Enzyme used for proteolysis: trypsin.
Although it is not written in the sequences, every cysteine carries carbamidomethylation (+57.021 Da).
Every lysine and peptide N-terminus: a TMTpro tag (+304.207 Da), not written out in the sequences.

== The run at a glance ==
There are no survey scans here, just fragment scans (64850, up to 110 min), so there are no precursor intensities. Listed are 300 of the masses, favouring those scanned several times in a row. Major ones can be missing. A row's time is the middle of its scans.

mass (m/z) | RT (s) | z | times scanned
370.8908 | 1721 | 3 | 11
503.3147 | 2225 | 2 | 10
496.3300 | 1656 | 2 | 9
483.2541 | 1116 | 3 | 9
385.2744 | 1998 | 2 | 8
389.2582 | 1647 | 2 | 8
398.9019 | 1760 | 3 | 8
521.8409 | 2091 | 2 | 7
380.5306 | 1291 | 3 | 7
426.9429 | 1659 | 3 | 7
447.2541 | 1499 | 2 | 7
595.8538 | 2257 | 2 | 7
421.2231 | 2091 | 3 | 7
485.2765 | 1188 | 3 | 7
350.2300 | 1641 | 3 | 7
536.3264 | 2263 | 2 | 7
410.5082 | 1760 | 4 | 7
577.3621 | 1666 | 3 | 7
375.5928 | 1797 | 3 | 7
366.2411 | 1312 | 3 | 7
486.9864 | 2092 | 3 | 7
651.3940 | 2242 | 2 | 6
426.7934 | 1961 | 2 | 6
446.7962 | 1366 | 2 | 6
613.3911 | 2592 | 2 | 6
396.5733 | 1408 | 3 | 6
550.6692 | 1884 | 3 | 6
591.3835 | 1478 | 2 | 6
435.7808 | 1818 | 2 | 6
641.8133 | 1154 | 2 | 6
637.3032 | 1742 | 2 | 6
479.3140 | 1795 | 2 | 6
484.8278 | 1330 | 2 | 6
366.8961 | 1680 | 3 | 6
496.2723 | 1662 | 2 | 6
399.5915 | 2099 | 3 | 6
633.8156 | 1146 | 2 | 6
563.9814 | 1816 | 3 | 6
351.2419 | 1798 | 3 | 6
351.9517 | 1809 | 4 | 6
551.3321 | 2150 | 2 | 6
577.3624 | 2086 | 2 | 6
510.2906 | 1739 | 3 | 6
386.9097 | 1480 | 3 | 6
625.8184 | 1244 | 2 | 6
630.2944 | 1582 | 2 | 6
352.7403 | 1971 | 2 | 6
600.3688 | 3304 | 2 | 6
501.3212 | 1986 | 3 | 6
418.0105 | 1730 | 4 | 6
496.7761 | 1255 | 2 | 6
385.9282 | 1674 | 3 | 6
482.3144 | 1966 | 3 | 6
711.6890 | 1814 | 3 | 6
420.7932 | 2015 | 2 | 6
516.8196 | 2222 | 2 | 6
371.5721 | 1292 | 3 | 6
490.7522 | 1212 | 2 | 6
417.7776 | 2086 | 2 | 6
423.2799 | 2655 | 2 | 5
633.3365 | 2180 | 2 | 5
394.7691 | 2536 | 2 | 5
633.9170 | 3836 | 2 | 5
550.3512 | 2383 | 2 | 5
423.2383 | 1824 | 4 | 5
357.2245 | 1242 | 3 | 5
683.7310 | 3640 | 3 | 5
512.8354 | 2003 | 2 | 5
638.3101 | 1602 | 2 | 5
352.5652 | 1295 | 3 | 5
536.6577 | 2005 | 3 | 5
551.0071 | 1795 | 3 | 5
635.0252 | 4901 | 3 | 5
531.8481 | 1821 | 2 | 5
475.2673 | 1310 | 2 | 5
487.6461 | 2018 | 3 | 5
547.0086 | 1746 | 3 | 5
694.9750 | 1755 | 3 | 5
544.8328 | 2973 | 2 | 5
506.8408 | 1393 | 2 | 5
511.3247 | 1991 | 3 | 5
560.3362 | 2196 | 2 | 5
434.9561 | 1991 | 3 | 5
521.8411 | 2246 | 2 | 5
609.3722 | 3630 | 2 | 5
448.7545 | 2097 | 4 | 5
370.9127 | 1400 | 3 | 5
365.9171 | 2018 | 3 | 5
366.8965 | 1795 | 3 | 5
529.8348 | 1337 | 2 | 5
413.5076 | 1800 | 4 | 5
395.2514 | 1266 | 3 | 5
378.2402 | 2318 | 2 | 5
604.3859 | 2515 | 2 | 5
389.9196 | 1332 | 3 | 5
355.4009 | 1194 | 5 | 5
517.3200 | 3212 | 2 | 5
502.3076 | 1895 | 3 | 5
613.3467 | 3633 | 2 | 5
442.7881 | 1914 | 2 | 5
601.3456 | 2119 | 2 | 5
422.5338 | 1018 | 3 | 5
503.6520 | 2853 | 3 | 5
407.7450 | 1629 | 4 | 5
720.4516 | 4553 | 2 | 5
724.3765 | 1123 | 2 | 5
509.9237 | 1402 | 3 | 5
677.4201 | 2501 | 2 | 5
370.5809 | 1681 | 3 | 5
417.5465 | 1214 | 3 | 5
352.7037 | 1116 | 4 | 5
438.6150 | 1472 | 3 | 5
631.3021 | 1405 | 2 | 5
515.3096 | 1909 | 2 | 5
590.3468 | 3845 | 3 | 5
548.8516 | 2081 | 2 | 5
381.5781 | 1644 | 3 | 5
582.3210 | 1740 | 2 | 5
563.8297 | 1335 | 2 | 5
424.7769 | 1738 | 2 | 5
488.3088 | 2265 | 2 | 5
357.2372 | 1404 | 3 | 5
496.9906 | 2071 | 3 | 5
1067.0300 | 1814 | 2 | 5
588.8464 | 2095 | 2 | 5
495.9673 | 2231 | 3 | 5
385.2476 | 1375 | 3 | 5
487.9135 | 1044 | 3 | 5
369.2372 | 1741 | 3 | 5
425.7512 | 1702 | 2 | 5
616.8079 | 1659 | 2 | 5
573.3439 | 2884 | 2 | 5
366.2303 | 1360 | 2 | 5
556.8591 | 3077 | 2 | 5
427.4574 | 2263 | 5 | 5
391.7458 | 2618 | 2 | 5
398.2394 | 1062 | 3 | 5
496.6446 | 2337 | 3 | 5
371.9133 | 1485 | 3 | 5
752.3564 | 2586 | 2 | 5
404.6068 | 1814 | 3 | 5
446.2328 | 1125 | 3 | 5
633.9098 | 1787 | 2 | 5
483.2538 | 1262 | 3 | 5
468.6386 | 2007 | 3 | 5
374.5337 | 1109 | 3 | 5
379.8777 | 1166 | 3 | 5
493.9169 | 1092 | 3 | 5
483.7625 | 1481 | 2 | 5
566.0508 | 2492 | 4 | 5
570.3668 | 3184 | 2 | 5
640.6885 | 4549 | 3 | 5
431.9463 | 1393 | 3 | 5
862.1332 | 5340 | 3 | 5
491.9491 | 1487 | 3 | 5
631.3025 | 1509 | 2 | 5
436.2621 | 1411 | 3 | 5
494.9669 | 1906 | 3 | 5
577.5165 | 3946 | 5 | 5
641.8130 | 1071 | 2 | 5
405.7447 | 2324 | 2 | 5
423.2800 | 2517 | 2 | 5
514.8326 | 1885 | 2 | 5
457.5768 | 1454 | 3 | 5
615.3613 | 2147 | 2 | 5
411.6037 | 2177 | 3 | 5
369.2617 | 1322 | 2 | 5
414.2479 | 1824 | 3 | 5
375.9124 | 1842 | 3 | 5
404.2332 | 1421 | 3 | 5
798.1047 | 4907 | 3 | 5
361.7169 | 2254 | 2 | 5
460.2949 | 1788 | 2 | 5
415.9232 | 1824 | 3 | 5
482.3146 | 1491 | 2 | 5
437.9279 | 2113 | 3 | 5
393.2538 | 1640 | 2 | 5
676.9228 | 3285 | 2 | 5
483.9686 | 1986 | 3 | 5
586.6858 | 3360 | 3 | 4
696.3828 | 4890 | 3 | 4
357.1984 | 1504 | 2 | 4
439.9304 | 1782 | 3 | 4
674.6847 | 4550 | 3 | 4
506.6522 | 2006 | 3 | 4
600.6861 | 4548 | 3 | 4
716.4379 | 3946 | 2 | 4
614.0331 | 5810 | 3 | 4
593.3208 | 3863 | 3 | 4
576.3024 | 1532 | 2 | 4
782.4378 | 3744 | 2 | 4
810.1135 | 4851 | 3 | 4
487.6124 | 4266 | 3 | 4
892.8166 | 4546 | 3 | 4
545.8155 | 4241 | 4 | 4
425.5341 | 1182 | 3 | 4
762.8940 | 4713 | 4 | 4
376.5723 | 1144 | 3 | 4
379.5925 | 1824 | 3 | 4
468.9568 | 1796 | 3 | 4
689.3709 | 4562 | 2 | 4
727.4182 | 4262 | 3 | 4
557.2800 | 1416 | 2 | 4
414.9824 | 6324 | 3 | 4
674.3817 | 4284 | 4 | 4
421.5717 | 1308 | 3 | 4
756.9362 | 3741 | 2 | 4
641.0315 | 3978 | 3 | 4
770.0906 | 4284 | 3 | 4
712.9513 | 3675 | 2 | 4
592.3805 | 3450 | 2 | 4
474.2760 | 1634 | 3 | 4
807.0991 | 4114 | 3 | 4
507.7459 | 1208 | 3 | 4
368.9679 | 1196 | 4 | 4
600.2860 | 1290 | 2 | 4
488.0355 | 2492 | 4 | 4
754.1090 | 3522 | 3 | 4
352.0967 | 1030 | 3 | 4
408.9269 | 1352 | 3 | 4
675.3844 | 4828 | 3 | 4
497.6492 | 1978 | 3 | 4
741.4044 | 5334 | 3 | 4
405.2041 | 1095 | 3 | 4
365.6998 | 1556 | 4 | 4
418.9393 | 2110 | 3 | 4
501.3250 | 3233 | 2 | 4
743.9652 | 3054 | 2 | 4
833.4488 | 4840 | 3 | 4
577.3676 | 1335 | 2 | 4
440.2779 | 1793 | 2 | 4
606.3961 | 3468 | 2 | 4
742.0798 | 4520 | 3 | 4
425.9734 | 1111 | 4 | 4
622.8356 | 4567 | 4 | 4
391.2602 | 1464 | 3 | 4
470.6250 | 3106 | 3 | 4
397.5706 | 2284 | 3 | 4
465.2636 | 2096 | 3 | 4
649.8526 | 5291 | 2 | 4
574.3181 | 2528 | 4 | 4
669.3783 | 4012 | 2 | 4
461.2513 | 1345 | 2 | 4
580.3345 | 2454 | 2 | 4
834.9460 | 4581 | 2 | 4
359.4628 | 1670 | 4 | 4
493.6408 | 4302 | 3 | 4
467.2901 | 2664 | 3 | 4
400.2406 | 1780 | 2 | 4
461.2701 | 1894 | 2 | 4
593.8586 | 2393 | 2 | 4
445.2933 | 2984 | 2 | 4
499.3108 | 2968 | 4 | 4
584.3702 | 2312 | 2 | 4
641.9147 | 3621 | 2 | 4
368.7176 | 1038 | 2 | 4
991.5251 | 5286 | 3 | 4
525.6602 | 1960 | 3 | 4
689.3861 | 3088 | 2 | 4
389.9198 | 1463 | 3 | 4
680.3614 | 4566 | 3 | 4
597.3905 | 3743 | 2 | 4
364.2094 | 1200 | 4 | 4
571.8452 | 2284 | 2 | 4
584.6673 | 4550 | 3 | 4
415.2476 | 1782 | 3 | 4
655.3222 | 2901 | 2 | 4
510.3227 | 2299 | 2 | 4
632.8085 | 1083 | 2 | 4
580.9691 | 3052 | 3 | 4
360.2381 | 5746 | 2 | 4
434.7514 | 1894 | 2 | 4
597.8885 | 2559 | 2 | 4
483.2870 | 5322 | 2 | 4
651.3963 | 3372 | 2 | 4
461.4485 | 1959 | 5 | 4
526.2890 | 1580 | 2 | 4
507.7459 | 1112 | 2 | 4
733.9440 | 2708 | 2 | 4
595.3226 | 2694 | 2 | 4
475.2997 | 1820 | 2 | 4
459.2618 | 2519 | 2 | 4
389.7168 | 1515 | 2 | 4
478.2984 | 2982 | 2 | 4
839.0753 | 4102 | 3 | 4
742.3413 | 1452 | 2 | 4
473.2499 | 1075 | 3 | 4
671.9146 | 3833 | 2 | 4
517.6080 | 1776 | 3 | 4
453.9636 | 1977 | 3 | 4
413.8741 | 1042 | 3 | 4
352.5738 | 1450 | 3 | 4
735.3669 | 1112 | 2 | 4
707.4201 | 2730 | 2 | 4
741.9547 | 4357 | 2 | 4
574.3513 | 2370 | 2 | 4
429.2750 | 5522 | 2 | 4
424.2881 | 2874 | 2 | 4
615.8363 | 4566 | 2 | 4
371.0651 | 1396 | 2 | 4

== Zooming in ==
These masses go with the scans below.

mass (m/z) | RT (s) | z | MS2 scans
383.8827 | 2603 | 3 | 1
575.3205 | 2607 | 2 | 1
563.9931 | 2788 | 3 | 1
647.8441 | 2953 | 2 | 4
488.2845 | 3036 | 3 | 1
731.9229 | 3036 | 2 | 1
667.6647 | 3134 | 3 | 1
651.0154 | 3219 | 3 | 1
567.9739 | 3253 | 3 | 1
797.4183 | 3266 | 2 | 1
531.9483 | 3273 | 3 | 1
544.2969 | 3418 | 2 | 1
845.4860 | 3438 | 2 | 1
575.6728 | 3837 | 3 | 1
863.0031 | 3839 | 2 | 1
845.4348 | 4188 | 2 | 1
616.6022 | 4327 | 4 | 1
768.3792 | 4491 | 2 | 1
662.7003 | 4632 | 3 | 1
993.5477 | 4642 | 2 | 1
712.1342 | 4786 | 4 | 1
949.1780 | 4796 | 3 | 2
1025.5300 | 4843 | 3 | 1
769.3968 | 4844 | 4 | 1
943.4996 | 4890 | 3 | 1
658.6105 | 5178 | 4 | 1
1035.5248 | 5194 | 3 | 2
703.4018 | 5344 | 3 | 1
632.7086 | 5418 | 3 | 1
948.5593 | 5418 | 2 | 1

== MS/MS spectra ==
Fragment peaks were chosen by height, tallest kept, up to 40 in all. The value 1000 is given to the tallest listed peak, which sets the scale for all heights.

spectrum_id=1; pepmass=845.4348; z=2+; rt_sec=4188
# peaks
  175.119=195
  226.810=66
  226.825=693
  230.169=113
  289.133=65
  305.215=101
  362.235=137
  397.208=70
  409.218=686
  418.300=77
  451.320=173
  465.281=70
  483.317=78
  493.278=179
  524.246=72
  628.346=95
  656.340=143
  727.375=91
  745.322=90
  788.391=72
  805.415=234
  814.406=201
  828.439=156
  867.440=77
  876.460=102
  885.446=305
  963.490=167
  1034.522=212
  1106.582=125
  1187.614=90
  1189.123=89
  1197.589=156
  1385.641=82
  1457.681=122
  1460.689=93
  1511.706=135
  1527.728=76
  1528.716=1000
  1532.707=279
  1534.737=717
Peaks accounted for:
y1: 175.119
y3: 409.218
y4: 524.246
y7: 805.415
y8: 876.460
y9: 963.490
y10: 1034.522
y11: 1197.589
b1: 362.235
b2: 493.278
b3: 656.340
b4: 727.375
b5: 814.406
b6: 885.446
y7-NH3: 788.391
b6-H2O: 867.440
a2: 465.281
a3: 628.346
internal PALD: 397.208
intact tag: 305.215
Sequence: GMYASAPALDFSR (confidence 99%)

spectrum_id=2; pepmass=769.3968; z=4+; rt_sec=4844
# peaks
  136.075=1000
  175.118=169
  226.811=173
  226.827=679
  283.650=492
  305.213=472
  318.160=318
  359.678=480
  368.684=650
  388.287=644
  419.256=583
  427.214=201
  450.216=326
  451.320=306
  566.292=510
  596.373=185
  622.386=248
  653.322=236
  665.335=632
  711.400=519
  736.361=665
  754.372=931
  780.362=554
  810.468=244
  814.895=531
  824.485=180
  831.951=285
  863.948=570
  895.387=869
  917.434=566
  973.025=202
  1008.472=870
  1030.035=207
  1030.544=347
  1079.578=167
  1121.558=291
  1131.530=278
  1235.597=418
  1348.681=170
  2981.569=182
Peaks accounted for:
y1: 175.118
y5: 665.335
y6: 780.362
y7: 895.387
y8: 1008.472
y9: 1121.558
y10: 1235.597
y11: 1348.681
y14²⁺: 1030.035
y15²⁺: 1079.578
b1: 419.256
b2: 566.292
b3: 653.322
b4: 754.372
b5: 917.434
b7: 1131.530
b9²⁺: 863.948
b4-H2O: 736.361
internal YK: 596.373
internal DYK: 711.400
internal VDYK: 810.468
internal DYKI: 824.485
Y immonium: 136.075
intact tag: 305.213
y14²⁺ isotope: 1030.544
Sequence: NM[+15.9949]STYVDYKINLLDDNQFTR (confidence 99%)

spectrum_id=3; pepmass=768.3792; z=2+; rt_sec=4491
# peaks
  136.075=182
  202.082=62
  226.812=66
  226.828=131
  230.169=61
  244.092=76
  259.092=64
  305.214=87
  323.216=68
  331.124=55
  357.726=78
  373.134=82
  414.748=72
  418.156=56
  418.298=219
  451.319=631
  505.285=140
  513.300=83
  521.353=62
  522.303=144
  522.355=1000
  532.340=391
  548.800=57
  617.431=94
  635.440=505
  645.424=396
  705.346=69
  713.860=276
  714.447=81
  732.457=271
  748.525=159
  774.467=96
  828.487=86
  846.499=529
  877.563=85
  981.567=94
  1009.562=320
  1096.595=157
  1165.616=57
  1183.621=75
Peaks accounted for: no ion series assigned
Sequence: none found
A peptide near this m/z would explain some peaks: INISNYSSNEELLAK [z=3] - y1 451.319, y2 522.355, b2 532.340, y3 635.440, b3 645.424, b4 732.457, y4 748.525, b5 846.499, y5 877.563, b6 1009.562, b7 1096.595, b8 1183.621

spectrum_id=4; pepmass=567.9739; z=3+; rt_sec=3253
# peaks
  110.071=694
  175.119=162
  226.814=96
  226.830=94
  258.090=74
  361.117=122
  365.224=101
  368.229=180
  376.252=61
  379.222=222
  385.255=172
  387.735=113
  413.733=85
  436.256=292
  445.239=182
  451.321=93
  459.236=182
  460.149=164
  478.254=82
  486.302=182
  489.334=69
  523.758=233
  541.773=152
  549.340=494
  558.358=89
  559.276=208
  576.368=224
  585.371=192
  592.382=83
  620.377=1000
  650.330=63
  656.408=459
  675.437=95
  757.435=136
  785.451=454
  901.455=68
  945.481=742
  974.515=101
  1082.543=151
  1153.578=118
Peaks accounted for:
y1: 175.119
y3: 385.255
y4: 486.302
y5: 585.371
y6: 656.408
y7: 785.451
y8: 945.481
y9: 1082.543
y9²⁺: 541.773
y10: 1153.578
b1: 436.256
b2: 549.340
b3: 620.377
b4: 757.435
b4²⁺: 379.222
b5²⁺: 459.236
b6²⁺: 523.758
b7²⁺: 559.276
y3-NH3: 368.229
b9-H2O²⁺: 650.330
a3: 592.382
internal CEA: 361.117
H immonium: 110.071
Sequence: MLAHCEAVTPIR (confidence 99%)

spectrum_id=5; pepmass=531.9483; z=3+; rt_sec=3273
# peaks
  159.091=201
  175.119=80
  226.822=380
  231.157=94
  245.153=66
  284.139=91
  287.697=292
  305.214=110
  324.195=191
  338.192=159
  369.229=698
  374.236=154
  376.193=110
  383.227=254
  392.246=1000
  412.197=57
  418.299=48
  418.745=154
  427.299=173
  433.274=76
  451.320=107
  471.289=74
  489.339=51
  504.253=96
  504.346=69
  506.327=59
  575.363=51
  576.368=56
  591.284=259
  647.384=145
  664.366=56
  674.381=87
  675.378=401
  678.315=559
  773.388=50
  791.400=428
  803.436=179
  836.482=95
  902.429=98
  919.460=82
Peaks accounted for:
y1: 175.119
y3: 376.193
y4: 504.253
y5: 591.284
y6: 678.315
y7: 791.400
y8: 919.460
b1: 392.246
b3: 675.378
b4: 803.436
y7-H2O: 773.388
y8-NH3: 902.429
b2-H2O: 471.289
a3: 647.384
internal PW: 284.139
internal PWQ: 412.197
W immonium: 159.091
intact tag: 305.214
Sequence: SPWQLSSQSNR (confidence 99%)

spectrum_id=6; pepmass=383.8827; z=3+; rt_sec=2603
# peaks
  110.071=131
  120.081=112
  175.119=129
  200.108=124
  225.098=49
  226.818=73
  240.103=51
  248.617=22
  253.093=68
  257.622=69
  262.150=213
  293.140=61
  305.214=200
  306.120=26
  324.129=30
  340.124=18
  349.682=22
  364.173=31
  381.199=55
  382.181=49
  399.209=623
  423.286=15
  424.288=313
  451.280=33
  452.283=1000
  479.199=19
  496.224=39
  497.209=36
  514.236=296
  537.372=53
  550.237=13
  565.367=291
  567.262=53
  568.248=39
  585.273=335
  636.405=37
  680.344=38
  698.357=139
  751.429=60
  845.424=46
Peaks accounted for:
y1: 175.119
y2: 262.150
y3: 399.209
y3²⁺: 200.108
y4: 514.236
y4²⁺: 257.622
y5: 585.273
y5²⁺: 293.140
y6: 698.357
y6²⁺: 349.682
b1: 452.283
b2: 565.367
b3: 636.405
b4: 751.429
y3-H2O: 381.199
y3-NH3: 382.181
y4-H2O: 496.224
y4-NH3: 497.209
y4-H2O²⁺: 248.617
y5-H2O: 567.262
y5-NH3: 568.248
y6-H2O: 680.344
a1: 424.288
a2: 537.372
internal HS: 225.098
internal DH: 253.093
internal ADH: 324.129
internal DHS: 340.124
H immonium: 110.071
F immonium: 120.081
intact tag: 305.214
Sequence: FLADHSR (confidence 99%)

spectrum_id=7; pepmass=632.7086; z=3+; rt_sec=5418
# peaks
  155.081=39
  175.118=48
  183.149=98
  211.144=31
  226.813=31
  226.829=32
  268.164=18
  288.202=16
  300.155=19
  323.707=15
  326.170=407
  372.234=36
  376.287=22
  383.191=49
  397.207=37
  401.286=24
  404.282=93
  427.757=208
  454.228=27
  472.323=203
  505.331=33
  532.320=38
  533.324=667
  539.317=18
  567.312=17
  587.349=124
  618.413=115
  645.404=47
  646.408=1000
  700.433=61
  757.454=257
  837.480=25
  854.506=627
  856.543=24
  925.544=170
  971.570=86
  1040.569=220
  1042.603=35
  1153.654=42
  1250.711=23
Peaks accounted for:
y1: 175.118
y2: 288.202
y3: 401.286
y4: 472.323
y5: 587.349
y6: 700.433
y7: 757.454
y8: 854.506
y8²⁺: 427.757
y9: 925.544
y10: 1040.569
y11: 1153.654
y12: 1250.711
b1: 404.282
b2: 533.324
b3: 646.408
b5: 856.543
b6: 971.570
b7: 1042.603
y8-NH3: 837.480
a1: 376.287
a2: 505.331
a3: 618.413
internal PG: 155.081
internal IP-CO: 183.149
internal IP: 211.144
internal PGI: 268.164
internal IDA: 300.155
internal PID: 326.170
internal PGID: 383.191
internal PIDA: 397.207
internal PGIDA: 454.228
internal PGIDAL: 567.312
Sequence: VEIPIDAPGIDALLR (confidence 99%)

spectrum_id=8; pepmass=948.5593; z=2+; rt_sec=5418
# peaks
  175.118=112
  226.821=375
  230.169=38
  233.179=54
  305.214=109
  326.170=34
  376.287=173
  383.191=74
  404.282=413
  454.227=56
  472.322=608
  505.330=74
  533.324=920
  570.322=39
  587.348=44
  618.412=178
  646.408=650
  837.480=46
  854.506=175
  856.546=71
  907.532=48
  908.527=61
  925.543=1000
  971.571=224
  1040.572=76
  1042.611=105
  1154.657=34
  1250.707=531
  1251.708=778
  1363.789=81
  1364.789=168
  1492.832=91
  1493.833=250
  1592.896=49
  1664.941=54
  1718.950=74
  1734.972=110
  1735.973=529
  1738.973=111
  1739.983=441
The same neutral mass as scan 7, at another charge and at about the same time. The peaks in common include that scan's b7, y1, y4, y5, y8, y9, y10 and y12.
Peaks accounted for:
y1: 175.118
y4: 472.322
y5: 587.348
y8: 854.506
y9: 925.543
y10: 1040.572
y12: 1250.707
y13: 1363.789
y14: 1492.832
b1: 404.282
b2: 533.324
b3: 646.408
b5: 856.546
b6: 971.571
b7: 1042.611
y5-NH3: 570.322
y8-NH3: 837.480
y9-H2O: 907.532
a1: 376.287
a2: 505.330
a3: 618.412
internal PID: 326.170
internal PGID: 383.191
internal PGIDA: 454.227
intact tag: 305.214
y12 isotope: 1251.708
Sequence: VEIPIDAPGIDALLR (confidence 99%)

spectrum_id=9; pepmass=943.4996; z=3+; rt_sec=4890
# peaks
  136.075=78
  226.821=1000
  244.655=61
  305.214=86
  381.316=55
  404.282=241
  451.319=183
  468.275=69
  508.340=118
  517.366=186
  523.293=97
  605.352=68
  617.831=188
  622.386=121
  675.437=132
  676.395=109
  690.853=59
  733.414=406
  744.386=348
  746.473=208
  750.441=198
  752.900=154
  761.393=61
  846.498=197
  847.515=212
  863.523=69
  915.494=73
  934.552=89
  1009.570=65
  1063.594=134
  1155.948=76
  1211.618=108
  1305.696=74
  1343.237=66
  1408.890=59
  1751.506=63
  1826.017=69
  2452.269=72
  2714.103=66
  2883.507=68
Peaks accounted for: no ion series assigned
Sequence: unassigned

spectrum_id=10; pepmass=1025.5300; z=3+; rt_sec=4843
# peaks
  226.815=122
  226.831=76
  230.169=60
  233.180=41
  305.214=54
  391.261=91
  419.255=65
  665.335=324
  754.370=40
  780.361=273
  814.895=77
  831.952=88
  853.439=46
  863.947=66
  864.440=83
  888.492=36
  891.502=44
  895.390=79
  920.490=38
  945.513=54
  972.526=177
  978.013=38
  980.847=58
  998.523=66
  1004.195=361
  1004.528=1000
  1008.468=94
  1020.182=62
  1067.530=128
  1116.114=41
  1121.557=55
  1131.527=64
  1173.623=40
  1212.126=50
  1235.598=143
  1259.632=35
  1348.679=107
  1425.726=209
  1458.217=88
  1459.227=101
The same neutral mass as scan 2, in a different charge state and at about the same time. Recurring here: that scan's b9²⁺, y5, y6, y7, y8, y9, y10 and y11.
Peaks accounted for:
y5: 665.335
y6: 780.361
y7: 895.390
y8: 1008.468
y9: 1121.557
y10: 1235.598
y11: 1348.679
y13²⁺: 972.526
b1: 419.255
b4: 754.370
b7: 1131.527
b9²⁺: 863.947
b10²⁺: 920.490
b5-CH4SO: 853.439
b7-CH4SO: 1067.530
a1: 391.261
precursor-CH4SO³⁺: 1004.195
intact tag: 305.214
precursor-CH4SO³⁺ isotope: 1004.528
Sequence: NM[+15.9949]STYVDYKINLLDDNQFTR (confidence 98%)

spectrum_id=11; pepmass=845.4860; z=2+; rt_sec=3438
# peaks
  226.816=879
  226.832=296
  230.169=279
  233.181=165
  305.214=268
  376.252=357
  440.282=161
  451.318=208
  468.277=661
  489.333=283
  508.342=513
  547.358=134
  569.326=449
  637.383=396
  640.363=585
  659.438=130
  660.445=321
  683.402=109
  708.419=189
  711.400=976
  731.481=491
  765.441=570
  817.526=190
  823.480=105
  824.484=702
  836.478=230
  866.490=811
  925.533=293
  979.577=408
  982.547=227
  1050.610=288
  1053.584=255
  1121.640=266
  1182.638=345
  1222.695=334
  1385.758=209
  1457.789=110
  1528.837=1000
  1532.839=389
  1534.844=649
Peaks accounted for:
y1: 451.318
y2: 508.342
y3: 637.383
y4: 708.419
y5: 765.441
y6: 866.490
y7: 979.577
y8: 1050.610
y9: 1121.640
y10: 1222.695
b1: 468.277
b2: 569.326
b3: 640.363
b4: 711.400
b5: 824.484
b6: 925.533
b7: 982.547
b8: 1053.584
b9: 1182.638
a1: 440.282
a4: 683.402
precursor-H2O²⁺: 836.478
intact tag: 305.214
Sequence: YTAAITGAEGK (confidence 99%)

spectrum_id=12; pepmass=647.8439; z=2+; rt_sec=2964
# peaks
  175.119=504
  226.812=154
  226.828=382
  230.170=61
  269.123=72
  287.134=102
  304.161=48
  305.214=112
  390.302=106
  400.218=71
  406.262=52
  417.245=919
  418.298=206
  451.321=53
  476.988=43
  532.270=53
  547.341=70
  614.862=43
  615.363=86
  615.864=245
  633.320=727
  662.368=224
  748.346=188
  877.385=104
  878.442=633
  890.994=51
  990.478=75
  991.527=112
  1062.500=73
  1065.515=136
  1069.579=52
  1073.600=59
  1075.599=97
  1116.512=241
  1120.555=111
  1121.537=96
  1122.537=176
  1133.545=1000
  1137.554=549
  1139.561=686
Peaks accounted for:
y1: 175.119
y2: 304.161
y3: 417.245
y4: 532.270
y5: 633.320
y6: 748.346
y7: 877.385
b1: 418.298
b2: 547.341
b3: 662.368
b5: 878.442
b6: 991.527
y2-NH3: 287.134
y3-NH3: 400.218
a1: 390.302
intact tag: 305.214
Sequence: IEDTDLER (confidence 99%)

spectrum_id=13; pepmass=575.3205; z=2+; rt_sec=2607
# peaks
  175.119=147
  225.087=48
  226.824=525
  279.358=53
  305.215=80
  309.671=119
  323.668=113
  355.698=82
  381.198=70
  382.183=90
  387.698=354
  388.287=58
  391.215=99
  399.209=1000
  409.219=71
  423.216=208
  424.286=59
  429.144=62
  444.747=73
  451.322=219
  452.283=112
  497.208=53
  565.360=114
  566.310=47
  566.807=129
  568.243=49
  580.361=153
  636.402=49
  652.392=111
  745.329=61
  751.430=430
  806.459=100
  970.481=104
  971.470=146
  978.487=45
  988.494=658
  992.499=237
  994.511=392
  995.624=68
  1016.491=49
Same neutral mass as scan 6, at another charge and at about the same time. Shared peaks include scan 6's b1, b2, b3, b4, y1 and y3.
Peaks accounted for:
y1: 175.119
y3: 399.209
b1: 452.283
b2: 565.360
b3: 636.402
b4: 751.430
b5²⁺: 444.747
y3-H2O: 381.198
y3-NH3: 382.183
y4-NH3: 497.208
y5-NH3: 568.243
a1: 424.286
precursor-H2O²⁺: 566.310
precursor-NH3²⁺: 566.807
intact tag: 305.215
Sequence: FLADHSR (confidence 98%)

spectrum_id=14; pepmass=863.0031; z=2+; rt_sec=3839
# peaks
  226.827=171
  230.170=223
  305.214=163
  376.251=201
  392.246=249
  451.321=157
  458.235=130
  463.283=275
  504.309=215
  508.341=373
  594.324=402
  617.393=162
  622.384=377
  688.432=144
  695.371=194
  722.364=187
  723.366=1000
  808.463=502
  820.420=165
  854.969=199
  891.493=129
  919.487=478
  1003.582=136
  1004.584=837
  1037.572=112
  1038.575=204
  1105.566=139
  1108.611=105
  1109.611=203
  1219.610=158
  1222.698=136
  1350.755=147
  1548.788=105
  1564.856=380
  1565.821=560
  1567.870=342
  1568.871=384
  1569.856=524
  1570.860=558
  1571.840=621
Peaks accounted for:
y4: 458.235
y10: 1037.572
y11: 1108.611
b1: 376.251
b2: 504.309
b3: 617.393
b4: 688.432
intact tag: 305.214
Sequence: AQLAGPVVLNPGER (confidence 90%)
Likely also present: SAMEPVWNGK [z=2] - y1 451.321, b2 463.283, y2 508.341, b3 594.324, y3 622.384, b4 723.366, y4 808.463, b5 820.420, b6 919.487, y6 1004.584, b7 1105.566, b8 1219.610

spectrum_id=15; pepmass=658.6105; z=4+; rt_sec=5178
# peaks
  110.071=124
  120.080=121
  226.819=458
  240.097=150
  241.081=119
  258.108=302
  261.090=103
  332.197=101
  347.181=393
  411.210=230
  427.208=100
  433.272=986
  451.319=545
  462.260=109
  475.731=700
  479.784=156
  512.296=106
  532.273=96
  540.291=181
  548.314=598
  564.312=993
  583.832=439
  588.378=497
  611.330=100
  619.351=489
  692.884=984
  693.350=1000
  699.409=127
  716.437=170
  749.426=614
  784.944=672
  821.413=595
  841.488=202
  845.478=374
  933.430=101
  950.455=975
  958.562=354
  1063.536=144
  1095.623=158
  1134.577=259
Peaks accounted for:
y1: 451.319
y2: 588.378
y3: 716.437
y4: 845.478
y5: 958.562
y5²⁺: 479.784
y6: 1095.623
y6²⁺: 548.314
y7²⁺: 583.832
y8²⁺: 619.351
y9²⁺: 692.884
y9³⁺: 462.260
y10²⁺: 749.426
y11²⁺: 784.944
y12²⁺: 841.488
b1: 433.272
b2: 564.312
b3: 693.350
b4: 821.413
b5: 950.455
b6: 1063.536
b7: 1134.577
y3-NH3: 699.409
b5-NH3: 933.430
internal EQ-H2O: 240.097
internal EQ: 258.108
internal ME: 261.090
internal AIF: 332.197
internal FAAH: 427.208
H immonium: 110.071
F immonium: 120.080
Sequence: QMEQELAIFAAHLEQHK (confidence 99%)

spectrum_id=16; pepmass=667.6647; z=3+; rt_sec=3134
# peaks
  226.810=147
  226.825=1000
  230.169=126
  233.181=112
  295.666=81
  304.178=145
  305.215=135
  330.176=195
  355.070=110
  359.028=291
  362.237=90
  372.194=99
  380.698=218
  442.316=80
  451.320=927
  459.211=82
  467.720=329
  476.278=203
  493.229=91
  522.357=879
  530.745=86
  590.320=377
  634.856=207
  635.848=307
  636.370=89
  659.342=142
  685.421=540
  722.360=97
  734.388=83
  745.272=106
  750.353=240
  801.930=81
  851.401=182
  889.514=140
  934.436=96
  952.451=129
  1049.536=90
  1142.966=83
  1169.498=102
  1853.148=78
Peaks accounted for:
y1: 451.320
y2: 522.357
y3: 685.421
y5: 889.514
y6: 1049.536
b1: 362.237
b2: 476.278
b3: 590.320
b4: 750.353
b5: 851.401
b6: 952.451
b8: 1169.498
b6-H2O: 934.436
a4: 722.360
intact tag: 305.215
Sequence: GNNCTTCGFYAK (confidence 99%)

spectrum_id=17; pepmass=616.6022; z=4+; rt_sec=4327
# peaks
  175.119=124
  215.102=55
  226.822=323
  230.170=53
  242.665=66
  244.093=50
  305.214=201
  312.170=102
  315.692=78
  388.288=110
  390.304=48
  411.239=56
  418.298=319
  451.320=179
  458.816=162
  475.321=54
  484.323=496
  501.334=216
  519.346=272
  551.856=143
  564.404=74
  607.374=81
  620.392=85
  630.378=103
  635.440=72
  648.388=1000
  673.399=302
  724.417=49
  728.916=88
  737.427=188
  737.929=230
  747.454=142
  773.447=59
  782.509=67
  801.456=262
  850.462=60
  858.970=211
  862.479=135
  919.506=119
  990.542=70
Peaks accounted for:
y1: 175.119
y4: 484.323
y4²⁺: 242.665
y5²⁺: 458.816
y6²⁺: 551.856
y8²⁺: 673.399
y9²⁺: 737.427
y11²⁺: 801.456
y12²⁺: 858.970
b1: 418.298
b2: 519.346
b3: 648.388
b4: 747.454
b5: 862.479
b6: 919.506
b7: 990.542
y7-NH3²⁺: 607.374
y9-NH3²⁺: 728.916
y12-NH3²⁺: 850.462
b2-H2O: 501.334
b3-H2O: 630.378
a1: 390.304
a3: 620.392
internal VD: 215.102
internal QD: 244.093
intact tag: 305.214
y9²⁺ isotope: 737.929
Sequence: LTEVDGAQDQWKPLVR (confidence 99%)

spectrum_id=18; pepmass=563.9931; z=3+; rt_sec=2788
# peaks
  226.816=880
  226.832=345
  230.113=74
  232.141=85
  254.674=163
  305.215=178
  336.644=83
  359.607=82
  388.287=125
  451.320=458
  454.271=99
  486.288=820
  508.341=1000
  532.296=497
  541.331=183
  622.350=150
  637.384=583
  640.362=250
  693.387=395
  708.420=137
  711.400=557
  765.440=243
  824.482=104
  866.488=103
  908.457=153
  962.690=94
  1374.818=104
The same neutral mass as scan 11, at another charge, but 11 min earlier. The peaks in common include scan 11's b4, b5, y1, y2, y3, y4, y5 and y6.
Peaks accounted for:
y1: 451.320
y2: 508.341
y2²⁺: 254.674
y3: 637.384
y4: 708.420
y5: 765.440
y6: 866.488
b3: 640.362
b4: 711.400
b5: 824.482
b3-H2O: 622.350
b4-H2O: 693.387
a2: 541.331
internal TGA: 230.113
intact tag: 305.215
Sequence: YTAAITGAEGK (confidence 99%)

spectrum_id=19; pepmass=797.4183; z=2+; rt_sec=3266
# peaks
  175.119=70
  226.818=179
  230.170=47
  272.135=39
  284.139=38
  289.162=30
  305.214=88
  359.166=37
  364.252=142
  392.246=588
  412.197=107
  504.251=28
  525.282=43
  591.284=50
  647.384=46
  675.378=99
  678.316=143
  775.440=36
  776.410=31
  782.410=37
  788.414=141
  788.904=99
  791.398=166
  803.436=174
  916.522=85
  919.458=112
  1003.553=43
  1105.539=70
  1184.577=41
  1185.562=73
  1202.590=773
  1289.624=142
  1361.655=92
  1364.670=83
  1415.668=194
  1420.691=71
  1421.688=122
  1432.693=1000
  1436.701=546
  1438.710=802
The same neutral mass as scan 5, in a different charge state and at about the same time. Shared peaks include scan 5's b3, b4, y1, y4, y5, y6, y7 and y8.
Peaks accounted for:
y1: 175.119
y2: 289.162
y4: 504.251
y5: 591.284
y6: 678.316
y7: 791.398
y8: 919.458
y9: 1105.539
y10: 1202.590
b1: 392.246
b3: 675.378
b4: 803.436
b5: 916.522
b6: 1003.553
y2-NH3: 272.135
y3-NH3: 359.166
y10-H2O: 1184.577
y10-NH3: 1185.562
a1: 364.252
a3: 647.384
a4: 775.440
precursor-H2O²⁺: 788.414
precursor-NH3²⁺: 788.904
internal PW: 284.139
internal PWQ: 412.197
internal PWQL: 525.282
intact tag: 305.214
Sequence: SPWQLSSQSNR (confidence 99%)

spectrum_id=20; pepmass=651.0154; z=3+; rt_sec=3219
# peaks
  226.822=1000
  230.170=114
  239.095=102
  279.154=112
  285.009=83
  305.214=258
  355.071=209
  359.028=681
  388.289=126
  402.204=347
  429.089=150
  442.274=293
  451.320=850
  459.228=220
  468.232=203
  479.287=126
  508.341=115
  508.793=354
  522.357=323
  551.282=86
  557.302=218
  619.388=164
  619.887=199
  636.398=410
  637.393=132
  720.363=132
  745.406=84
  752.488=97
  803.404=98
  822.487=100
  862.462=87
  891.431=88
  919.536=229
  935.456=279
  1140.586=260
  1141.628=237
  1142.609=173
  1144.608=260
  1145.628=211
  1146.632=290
Peaks accounted for:
y1: 451.320
y2: 522.357
y3: 636.398
y4: 822.487
y5: 919.536
y6²⁺: 508.793
b1: 442.274
b2: 557.302
b2²⁺: 279.154
b3: 720.363
b5: 935.456
b5²⁺: 468.232
b4-H2O: 803.404
b4-H2O²⁺: 402.204
b5-H2O²⁺: 459.228
intact tag: 305.214
Sequence: HDYTNPPWNAK (confidence 99%)

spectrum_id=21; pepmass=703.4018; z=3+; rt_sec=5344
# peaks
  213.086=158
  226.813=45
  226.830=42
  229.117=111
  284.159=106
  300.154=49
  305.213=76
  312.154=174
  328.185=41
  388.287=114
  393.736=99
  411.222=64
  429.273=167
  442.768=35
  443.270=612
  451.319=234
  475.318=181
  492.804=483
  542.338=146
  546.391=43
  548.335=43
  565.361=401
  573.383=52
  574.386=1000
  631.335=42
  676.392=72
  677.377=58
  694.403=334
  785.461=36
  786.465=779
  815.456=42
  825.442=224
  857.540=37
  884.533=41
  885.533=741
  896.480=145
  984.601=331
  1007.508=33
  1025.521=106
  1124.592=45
Peaks accounted for:
y1: 451.319
y2: 565.361
y3: 694.403
y4: 825.442
y5: 896.480
y6: 1025.521
y7: 1124.592
b2: 475.318
b3: 574.386
b5: 786.465
b6: 885.533
b7: 984.601
y2-NH3: 548.335
y3-H2O: 676.392
y3-NH3: 677.377
y6-H2O: 1007.508
a3: 546.391
a6: 857.540
internal PD: 213.086
internal VE: 229.117
internal VEA: 300.154
internal VPD: 312.154
internal VVE: 328.185
internal VPDV: 411.222
intact tag: 305.213
Sequence: GLVPDVVVEAMENK (confidence 99%)

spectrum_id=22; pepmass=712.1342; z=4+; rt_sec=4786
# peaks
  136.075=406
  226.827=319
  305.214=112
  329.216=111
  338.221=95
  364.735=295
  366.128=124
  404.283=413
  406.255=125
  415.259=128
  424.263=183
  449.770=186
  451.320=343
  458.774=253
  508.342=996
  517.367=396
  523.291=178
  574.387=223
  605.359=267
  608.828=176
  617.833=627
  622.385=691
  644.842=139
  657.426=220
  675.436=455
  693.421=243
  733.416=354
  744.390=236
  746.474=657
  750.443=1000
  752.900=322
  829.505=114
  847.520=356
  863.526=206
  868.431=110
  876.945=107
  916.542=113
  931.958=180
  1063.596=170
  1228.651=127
Peaks accounted for:
y1: 451.320
y2: 508.342
y3: 622.385
y4: 693.421
y5: 750.443
y6: 863.526
y9: 1228.651
b1: 404.283
b2: 517.367
b3: 574.387
b4: 675.436
b5: 746.474
b6: 847.520
b8: 1063.596
y3-NH3: 605.359
y5-NH3: 733.416
b4-H2O: 657.426
b6-H2O: 829.505
b7-H2O: 916.542
internal SDY: 366.128
Y immonium: 136.075
intact tag: 305.214
Sequence: VIGTATSENGAQAISDYLGANGK (confidence 99%)

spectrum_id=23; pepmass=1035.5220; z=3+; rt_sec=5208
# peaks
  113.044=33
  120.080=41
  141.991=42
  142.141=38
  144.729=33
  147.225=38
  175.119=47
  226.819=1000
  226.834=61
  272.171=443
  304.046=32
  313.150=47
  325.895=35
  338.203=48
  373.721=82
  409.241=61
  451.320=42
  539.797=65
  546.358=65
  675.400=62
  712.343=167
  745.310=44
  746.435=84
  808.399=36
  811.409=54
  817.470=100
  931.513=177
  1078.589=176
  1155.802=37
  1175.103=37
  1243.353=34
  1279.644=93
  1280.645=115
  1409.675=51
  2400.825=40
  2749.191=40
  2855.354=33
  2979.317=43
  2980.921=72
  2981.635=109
Peaks accounted for:
y1: 175.119
y2: 272.171
y6: 712.343
y7: 811.409
y12: 1279.644
b3: 546.358
b4: 675.400
b5: 746.435
b6: 817.470
b7: 931.513
b8: 1078.589
internal PNT: 313.150
F immonium: 120.080
y12 isotope: 1280.645
Sequence: AGIEAANFPFCTIEPNTGVVPMPDPR (confidence 90%)

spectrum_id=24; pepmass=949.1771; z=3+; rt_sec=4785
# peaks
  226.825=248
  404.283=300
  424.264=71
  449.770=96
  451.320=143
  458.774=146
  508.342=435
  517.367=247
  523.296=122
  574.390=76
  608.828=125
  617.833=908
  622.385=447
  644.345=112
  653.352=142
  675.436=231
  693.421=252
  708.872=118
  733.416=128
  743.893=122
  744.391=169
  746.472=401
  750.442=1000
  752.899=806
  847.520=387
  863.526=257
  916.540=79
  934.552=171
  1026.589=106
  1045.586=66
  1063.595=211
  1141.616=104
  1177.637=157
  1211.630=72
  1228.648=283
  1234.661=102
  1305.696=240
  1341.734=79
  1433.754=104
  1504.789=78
The same neutral mass as scan 22, at another charge and at about the same time. The peaks in common include scan 22's b8, y1, y2, y3, y4, y5, y6 and y9.
Peaks accounted for:
y1: 451.320
y2: 508.342
y3: 622.385
y4: 693.421
y5: 750.442
y6: 863.526
y7: 1026.589
y8: 1141.616
y9: 1228.648
y10: 1341.734
b1: 404.283
b2: 517.367
b3: 574.390
b4: 675.436
b5: 746.472
b6: 847.520
b7: 934.552
b8: 1063.595
b9: 1177.637
b10: 1234.661
b11: 1305.696
b12: 1433.754
b13: 1504.789
y5-NH3: 733.416
y9-NH3: 1211.630
b7-H2O: 916.540
b8-H2O: 1045.586
Sequence: VIGTATSENGAQAISDYLGANGK (confidence 99%)

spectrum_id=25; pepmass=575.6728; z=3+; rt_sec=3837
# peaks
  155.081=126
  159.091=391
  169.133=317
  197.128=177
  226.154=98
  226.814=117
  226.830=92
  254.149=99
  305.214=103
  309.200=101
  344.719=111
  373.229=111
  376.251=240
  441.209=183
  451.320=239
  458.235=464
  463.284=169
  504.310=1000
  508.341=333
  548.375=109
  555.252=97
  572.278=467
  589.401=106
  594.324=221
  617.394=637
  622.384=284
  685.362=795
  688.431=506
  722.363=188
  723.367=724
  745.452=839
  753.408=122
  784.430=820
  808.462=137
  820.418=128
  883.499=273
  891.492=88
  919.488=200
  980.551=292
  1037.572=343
The same neutral mass as scan 14, at another charge and at about the same time. The peaks in common include that scan's b1, b2, b3, b4, y4 and y10.
Peaks accounted for:
y4: 458.235
y5: 572.278
y6: 685.362
y7: 784.430
y8: 883.499
y9: 980.551
y10: 1037.572
b1: 376.251
b2: 504.310
b3: 617.394
b4: 688.431
b5: 745.452
y4-NH3: 441.209
y5-NH3: 555.252
a3: 589.401
internal GP: 155.081
internal PV-CO: 169.133
internal PV: 197.128
internal GPV: 254.149
intact tag: 305.214
Sequence: AQLAGPVVLNPGER (confidence 99%)

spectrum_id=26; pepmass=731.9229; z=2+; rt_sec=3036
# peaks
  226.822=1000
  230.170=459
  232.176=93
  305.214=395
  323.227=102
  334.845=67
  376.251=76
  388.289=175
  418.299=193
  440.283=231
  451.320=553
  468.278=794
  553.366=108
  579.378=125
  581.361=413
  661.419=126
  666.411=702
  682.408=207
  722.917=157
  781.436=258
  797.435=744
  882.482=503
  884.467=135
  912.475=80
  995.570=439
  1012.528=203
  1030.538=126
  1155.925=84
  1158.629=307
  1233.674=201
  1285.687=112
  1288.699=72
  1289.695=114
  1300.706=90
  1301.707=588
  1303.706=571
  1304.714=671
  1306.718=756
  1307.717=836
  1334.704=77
Peaks accounted for:
y1: 451.320
y2: 579.378
y3: 666.411
y4: 781.436
y5: 882.482
y6: 995.570
b1: 468.278
b2: 581.361
b3: 682.408
b4: 797.435
b5: 884.467
b6: 1012.528
a1: 440.283
a2: 553.366
precursor-H2O²⁺: 722.917
intact tag: 305.214
Sequence: YLTDSQK (confidence 99%)

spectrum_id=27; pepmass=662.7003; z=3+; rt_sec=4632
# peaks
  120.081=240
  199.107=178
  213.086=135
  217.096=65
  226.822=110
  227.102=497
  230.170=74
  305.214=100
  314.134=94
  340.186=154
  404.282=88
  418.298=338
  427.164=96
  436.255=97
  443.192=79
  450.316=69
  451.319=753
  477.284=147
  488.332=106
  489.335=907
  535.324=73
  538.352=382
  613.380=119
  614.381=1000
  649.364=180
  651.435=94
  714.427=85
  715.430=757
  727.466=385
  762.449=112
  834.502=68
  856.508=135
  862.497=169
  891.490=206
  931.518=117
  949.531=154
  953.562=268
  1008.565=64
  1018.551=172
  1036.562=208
Peaks accounted for:
y1: 451.319
y2: 538.352
y3: 651.435
b1: 436.255
b2: 535.324
b3: 649.364
b4: 762.449
b5: 891.490
internal LEP: 340.186
intact tag: 305.214
Sequence: MVNLEPDMTISK (confidence 99%)

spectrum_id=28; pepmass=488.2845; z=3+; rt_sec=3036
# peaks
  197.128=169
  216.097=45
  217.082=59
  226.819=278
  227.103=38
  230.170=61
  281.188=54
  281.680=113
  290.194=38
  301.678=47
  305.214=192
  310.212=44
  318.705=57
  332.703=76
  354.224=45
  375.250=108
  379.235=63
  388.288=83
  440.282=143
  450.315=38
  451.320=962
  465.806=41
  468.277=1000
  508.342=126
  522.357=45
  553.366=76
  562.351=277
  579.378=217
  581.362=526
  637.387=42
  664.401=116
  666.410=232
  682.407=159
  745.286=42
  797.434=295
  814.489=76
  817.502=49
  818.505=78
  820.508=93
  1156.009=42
Same neutral mass as scan 26, at another charge and at about the same time. The peaks in common include that scan's b1, b2, b3, b4, y1, y2 and y3.
Peaks accounted for:
y1: 451.320
y2: 579.378
y2²⁺: 290.194
y3: 666.410
b1: 468.277
b2: 581.362
b3: 682.407
b4: 797.434
y2-NH3: 562.351
y2-NH3²⁺: 281.680
b3-H2O: 664.401
a1: 440.282
a2: 553.366
internal SQ: 216.097
internal TD: 217.082
intact tag: 305.214
Sequence: YLTDSQK (confidence 99%)

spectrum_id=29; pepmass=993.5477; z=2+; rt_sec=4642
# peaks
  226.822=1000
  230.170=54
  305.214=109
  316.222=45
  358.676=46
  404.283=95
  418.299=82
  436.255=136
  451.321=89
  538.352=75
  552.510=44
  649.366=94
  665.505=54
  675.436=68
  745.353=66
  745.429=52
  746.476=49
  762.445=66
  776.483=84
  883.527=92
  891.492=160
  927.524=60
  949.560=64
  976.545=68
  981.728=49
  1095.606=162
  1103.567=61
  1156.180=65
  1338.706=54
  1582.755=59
The same neutral mass as scan 27, at another charge and at about the same time. The peaks in common include scan 27's b1, b3, b4, b5, y1 and y2.
Peaks accounted for:
y1: 451.321
y2: 538.352
y5: 883.527
y7: 1095.606
b1: 436.255
b3: 649.366
b4: 762.445
b5: 891.492
b7: 1103.567
b4-NH3: 745.429
intact tag: 305.214
Sequence: MVNLEPDMTISK (confidence 99%)

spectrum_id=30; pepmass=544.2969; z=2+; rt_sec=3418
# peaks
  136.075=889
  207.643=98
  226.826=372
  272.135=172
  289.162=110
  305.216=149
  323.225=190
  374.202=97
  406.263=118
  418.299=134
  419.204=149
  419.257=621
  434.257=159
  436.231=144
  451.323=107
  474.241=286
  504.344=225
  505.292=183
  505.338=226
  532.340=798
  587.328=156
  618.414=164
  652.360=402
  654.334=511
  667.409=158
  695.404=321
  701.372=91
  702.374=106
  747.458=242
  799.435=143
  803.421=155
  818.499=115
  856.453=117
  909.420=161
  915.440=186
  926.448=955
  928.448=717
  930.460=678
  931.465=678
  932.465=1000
Peaks accounted for:
y3: 289.162
y4: 436.231
y6: 654.334
b1: 434.257
b2: 505.292
b3: 652.360
b4: 799.435
b5: 856.453
y3-NH3: 272.135
y4-NH3: 419.204
a1: 406.263
intact tag: 305.216
Sequence: EAFFGGR (confidence 99%)
Likely also present: NLYMTNINANR [z=3] - y4 474.241, b2 532.340, y5 587.328, b3 695.404, y6 701.372

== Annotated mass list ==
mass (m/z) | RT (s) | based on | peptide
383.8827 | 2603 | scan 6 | FLADHSR
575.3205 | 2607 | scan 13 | FLADHSR
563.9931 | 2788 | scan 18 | YTAAITGAEGK
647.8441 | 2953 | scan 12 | IEDTDLER
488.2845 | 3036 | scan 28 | YLTDSQK
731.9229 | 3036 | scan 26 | YLTDSQK
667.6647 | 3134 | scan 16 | GNNCTTCGFYAK
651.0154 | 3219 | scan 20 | HDYTNPPWNAK
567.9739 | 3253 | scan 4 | MLAHCEAVTPIR
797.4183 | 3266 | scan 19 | SPWQLSSQSNR
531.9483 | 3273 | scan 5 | SPWQLSSQSNR
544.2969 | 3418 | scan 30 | EAFFGGR
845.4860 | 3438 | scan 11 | YTAAITGAEGK
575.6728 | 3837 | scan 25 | AQLAGPVVLNPGER
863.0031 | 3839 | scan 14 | AQLAGPVVLNPGER
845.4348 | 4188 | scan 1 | GMYASAPALDFSR
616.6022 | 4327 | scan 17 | LTEVDGAQDQWKPLVR
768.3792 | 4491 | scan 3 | unassigned
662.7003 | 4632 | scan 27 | MVNLEPDMTISK
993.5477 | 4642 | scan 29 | MVNLEPDMTISK
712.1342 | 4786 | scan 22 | VIGTATSENGAQAISDYLGANGK
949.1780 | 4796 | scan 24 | VIGTATSENGAQAISDYLGANGK
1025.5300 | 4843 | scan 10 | NM[+15.9949]STYVDYKINLLDDNQFTR
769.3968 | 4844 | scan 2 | NM[+15.9949]STYVDYKINLLDDNQFTR
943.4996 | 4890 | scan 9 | unassigned
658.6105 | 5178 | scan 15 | QMEQELAIFAAHLEQHK
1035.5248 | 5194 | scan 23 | AGIEAANFPFCTIEPNTGVVPMPDPR
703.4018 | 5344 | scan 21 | GLVPDVVVEAMENK
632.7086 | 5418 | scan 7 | VEIPIDAPGIDALLR
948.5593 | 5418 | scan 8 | VEIPIDAPGIDALLR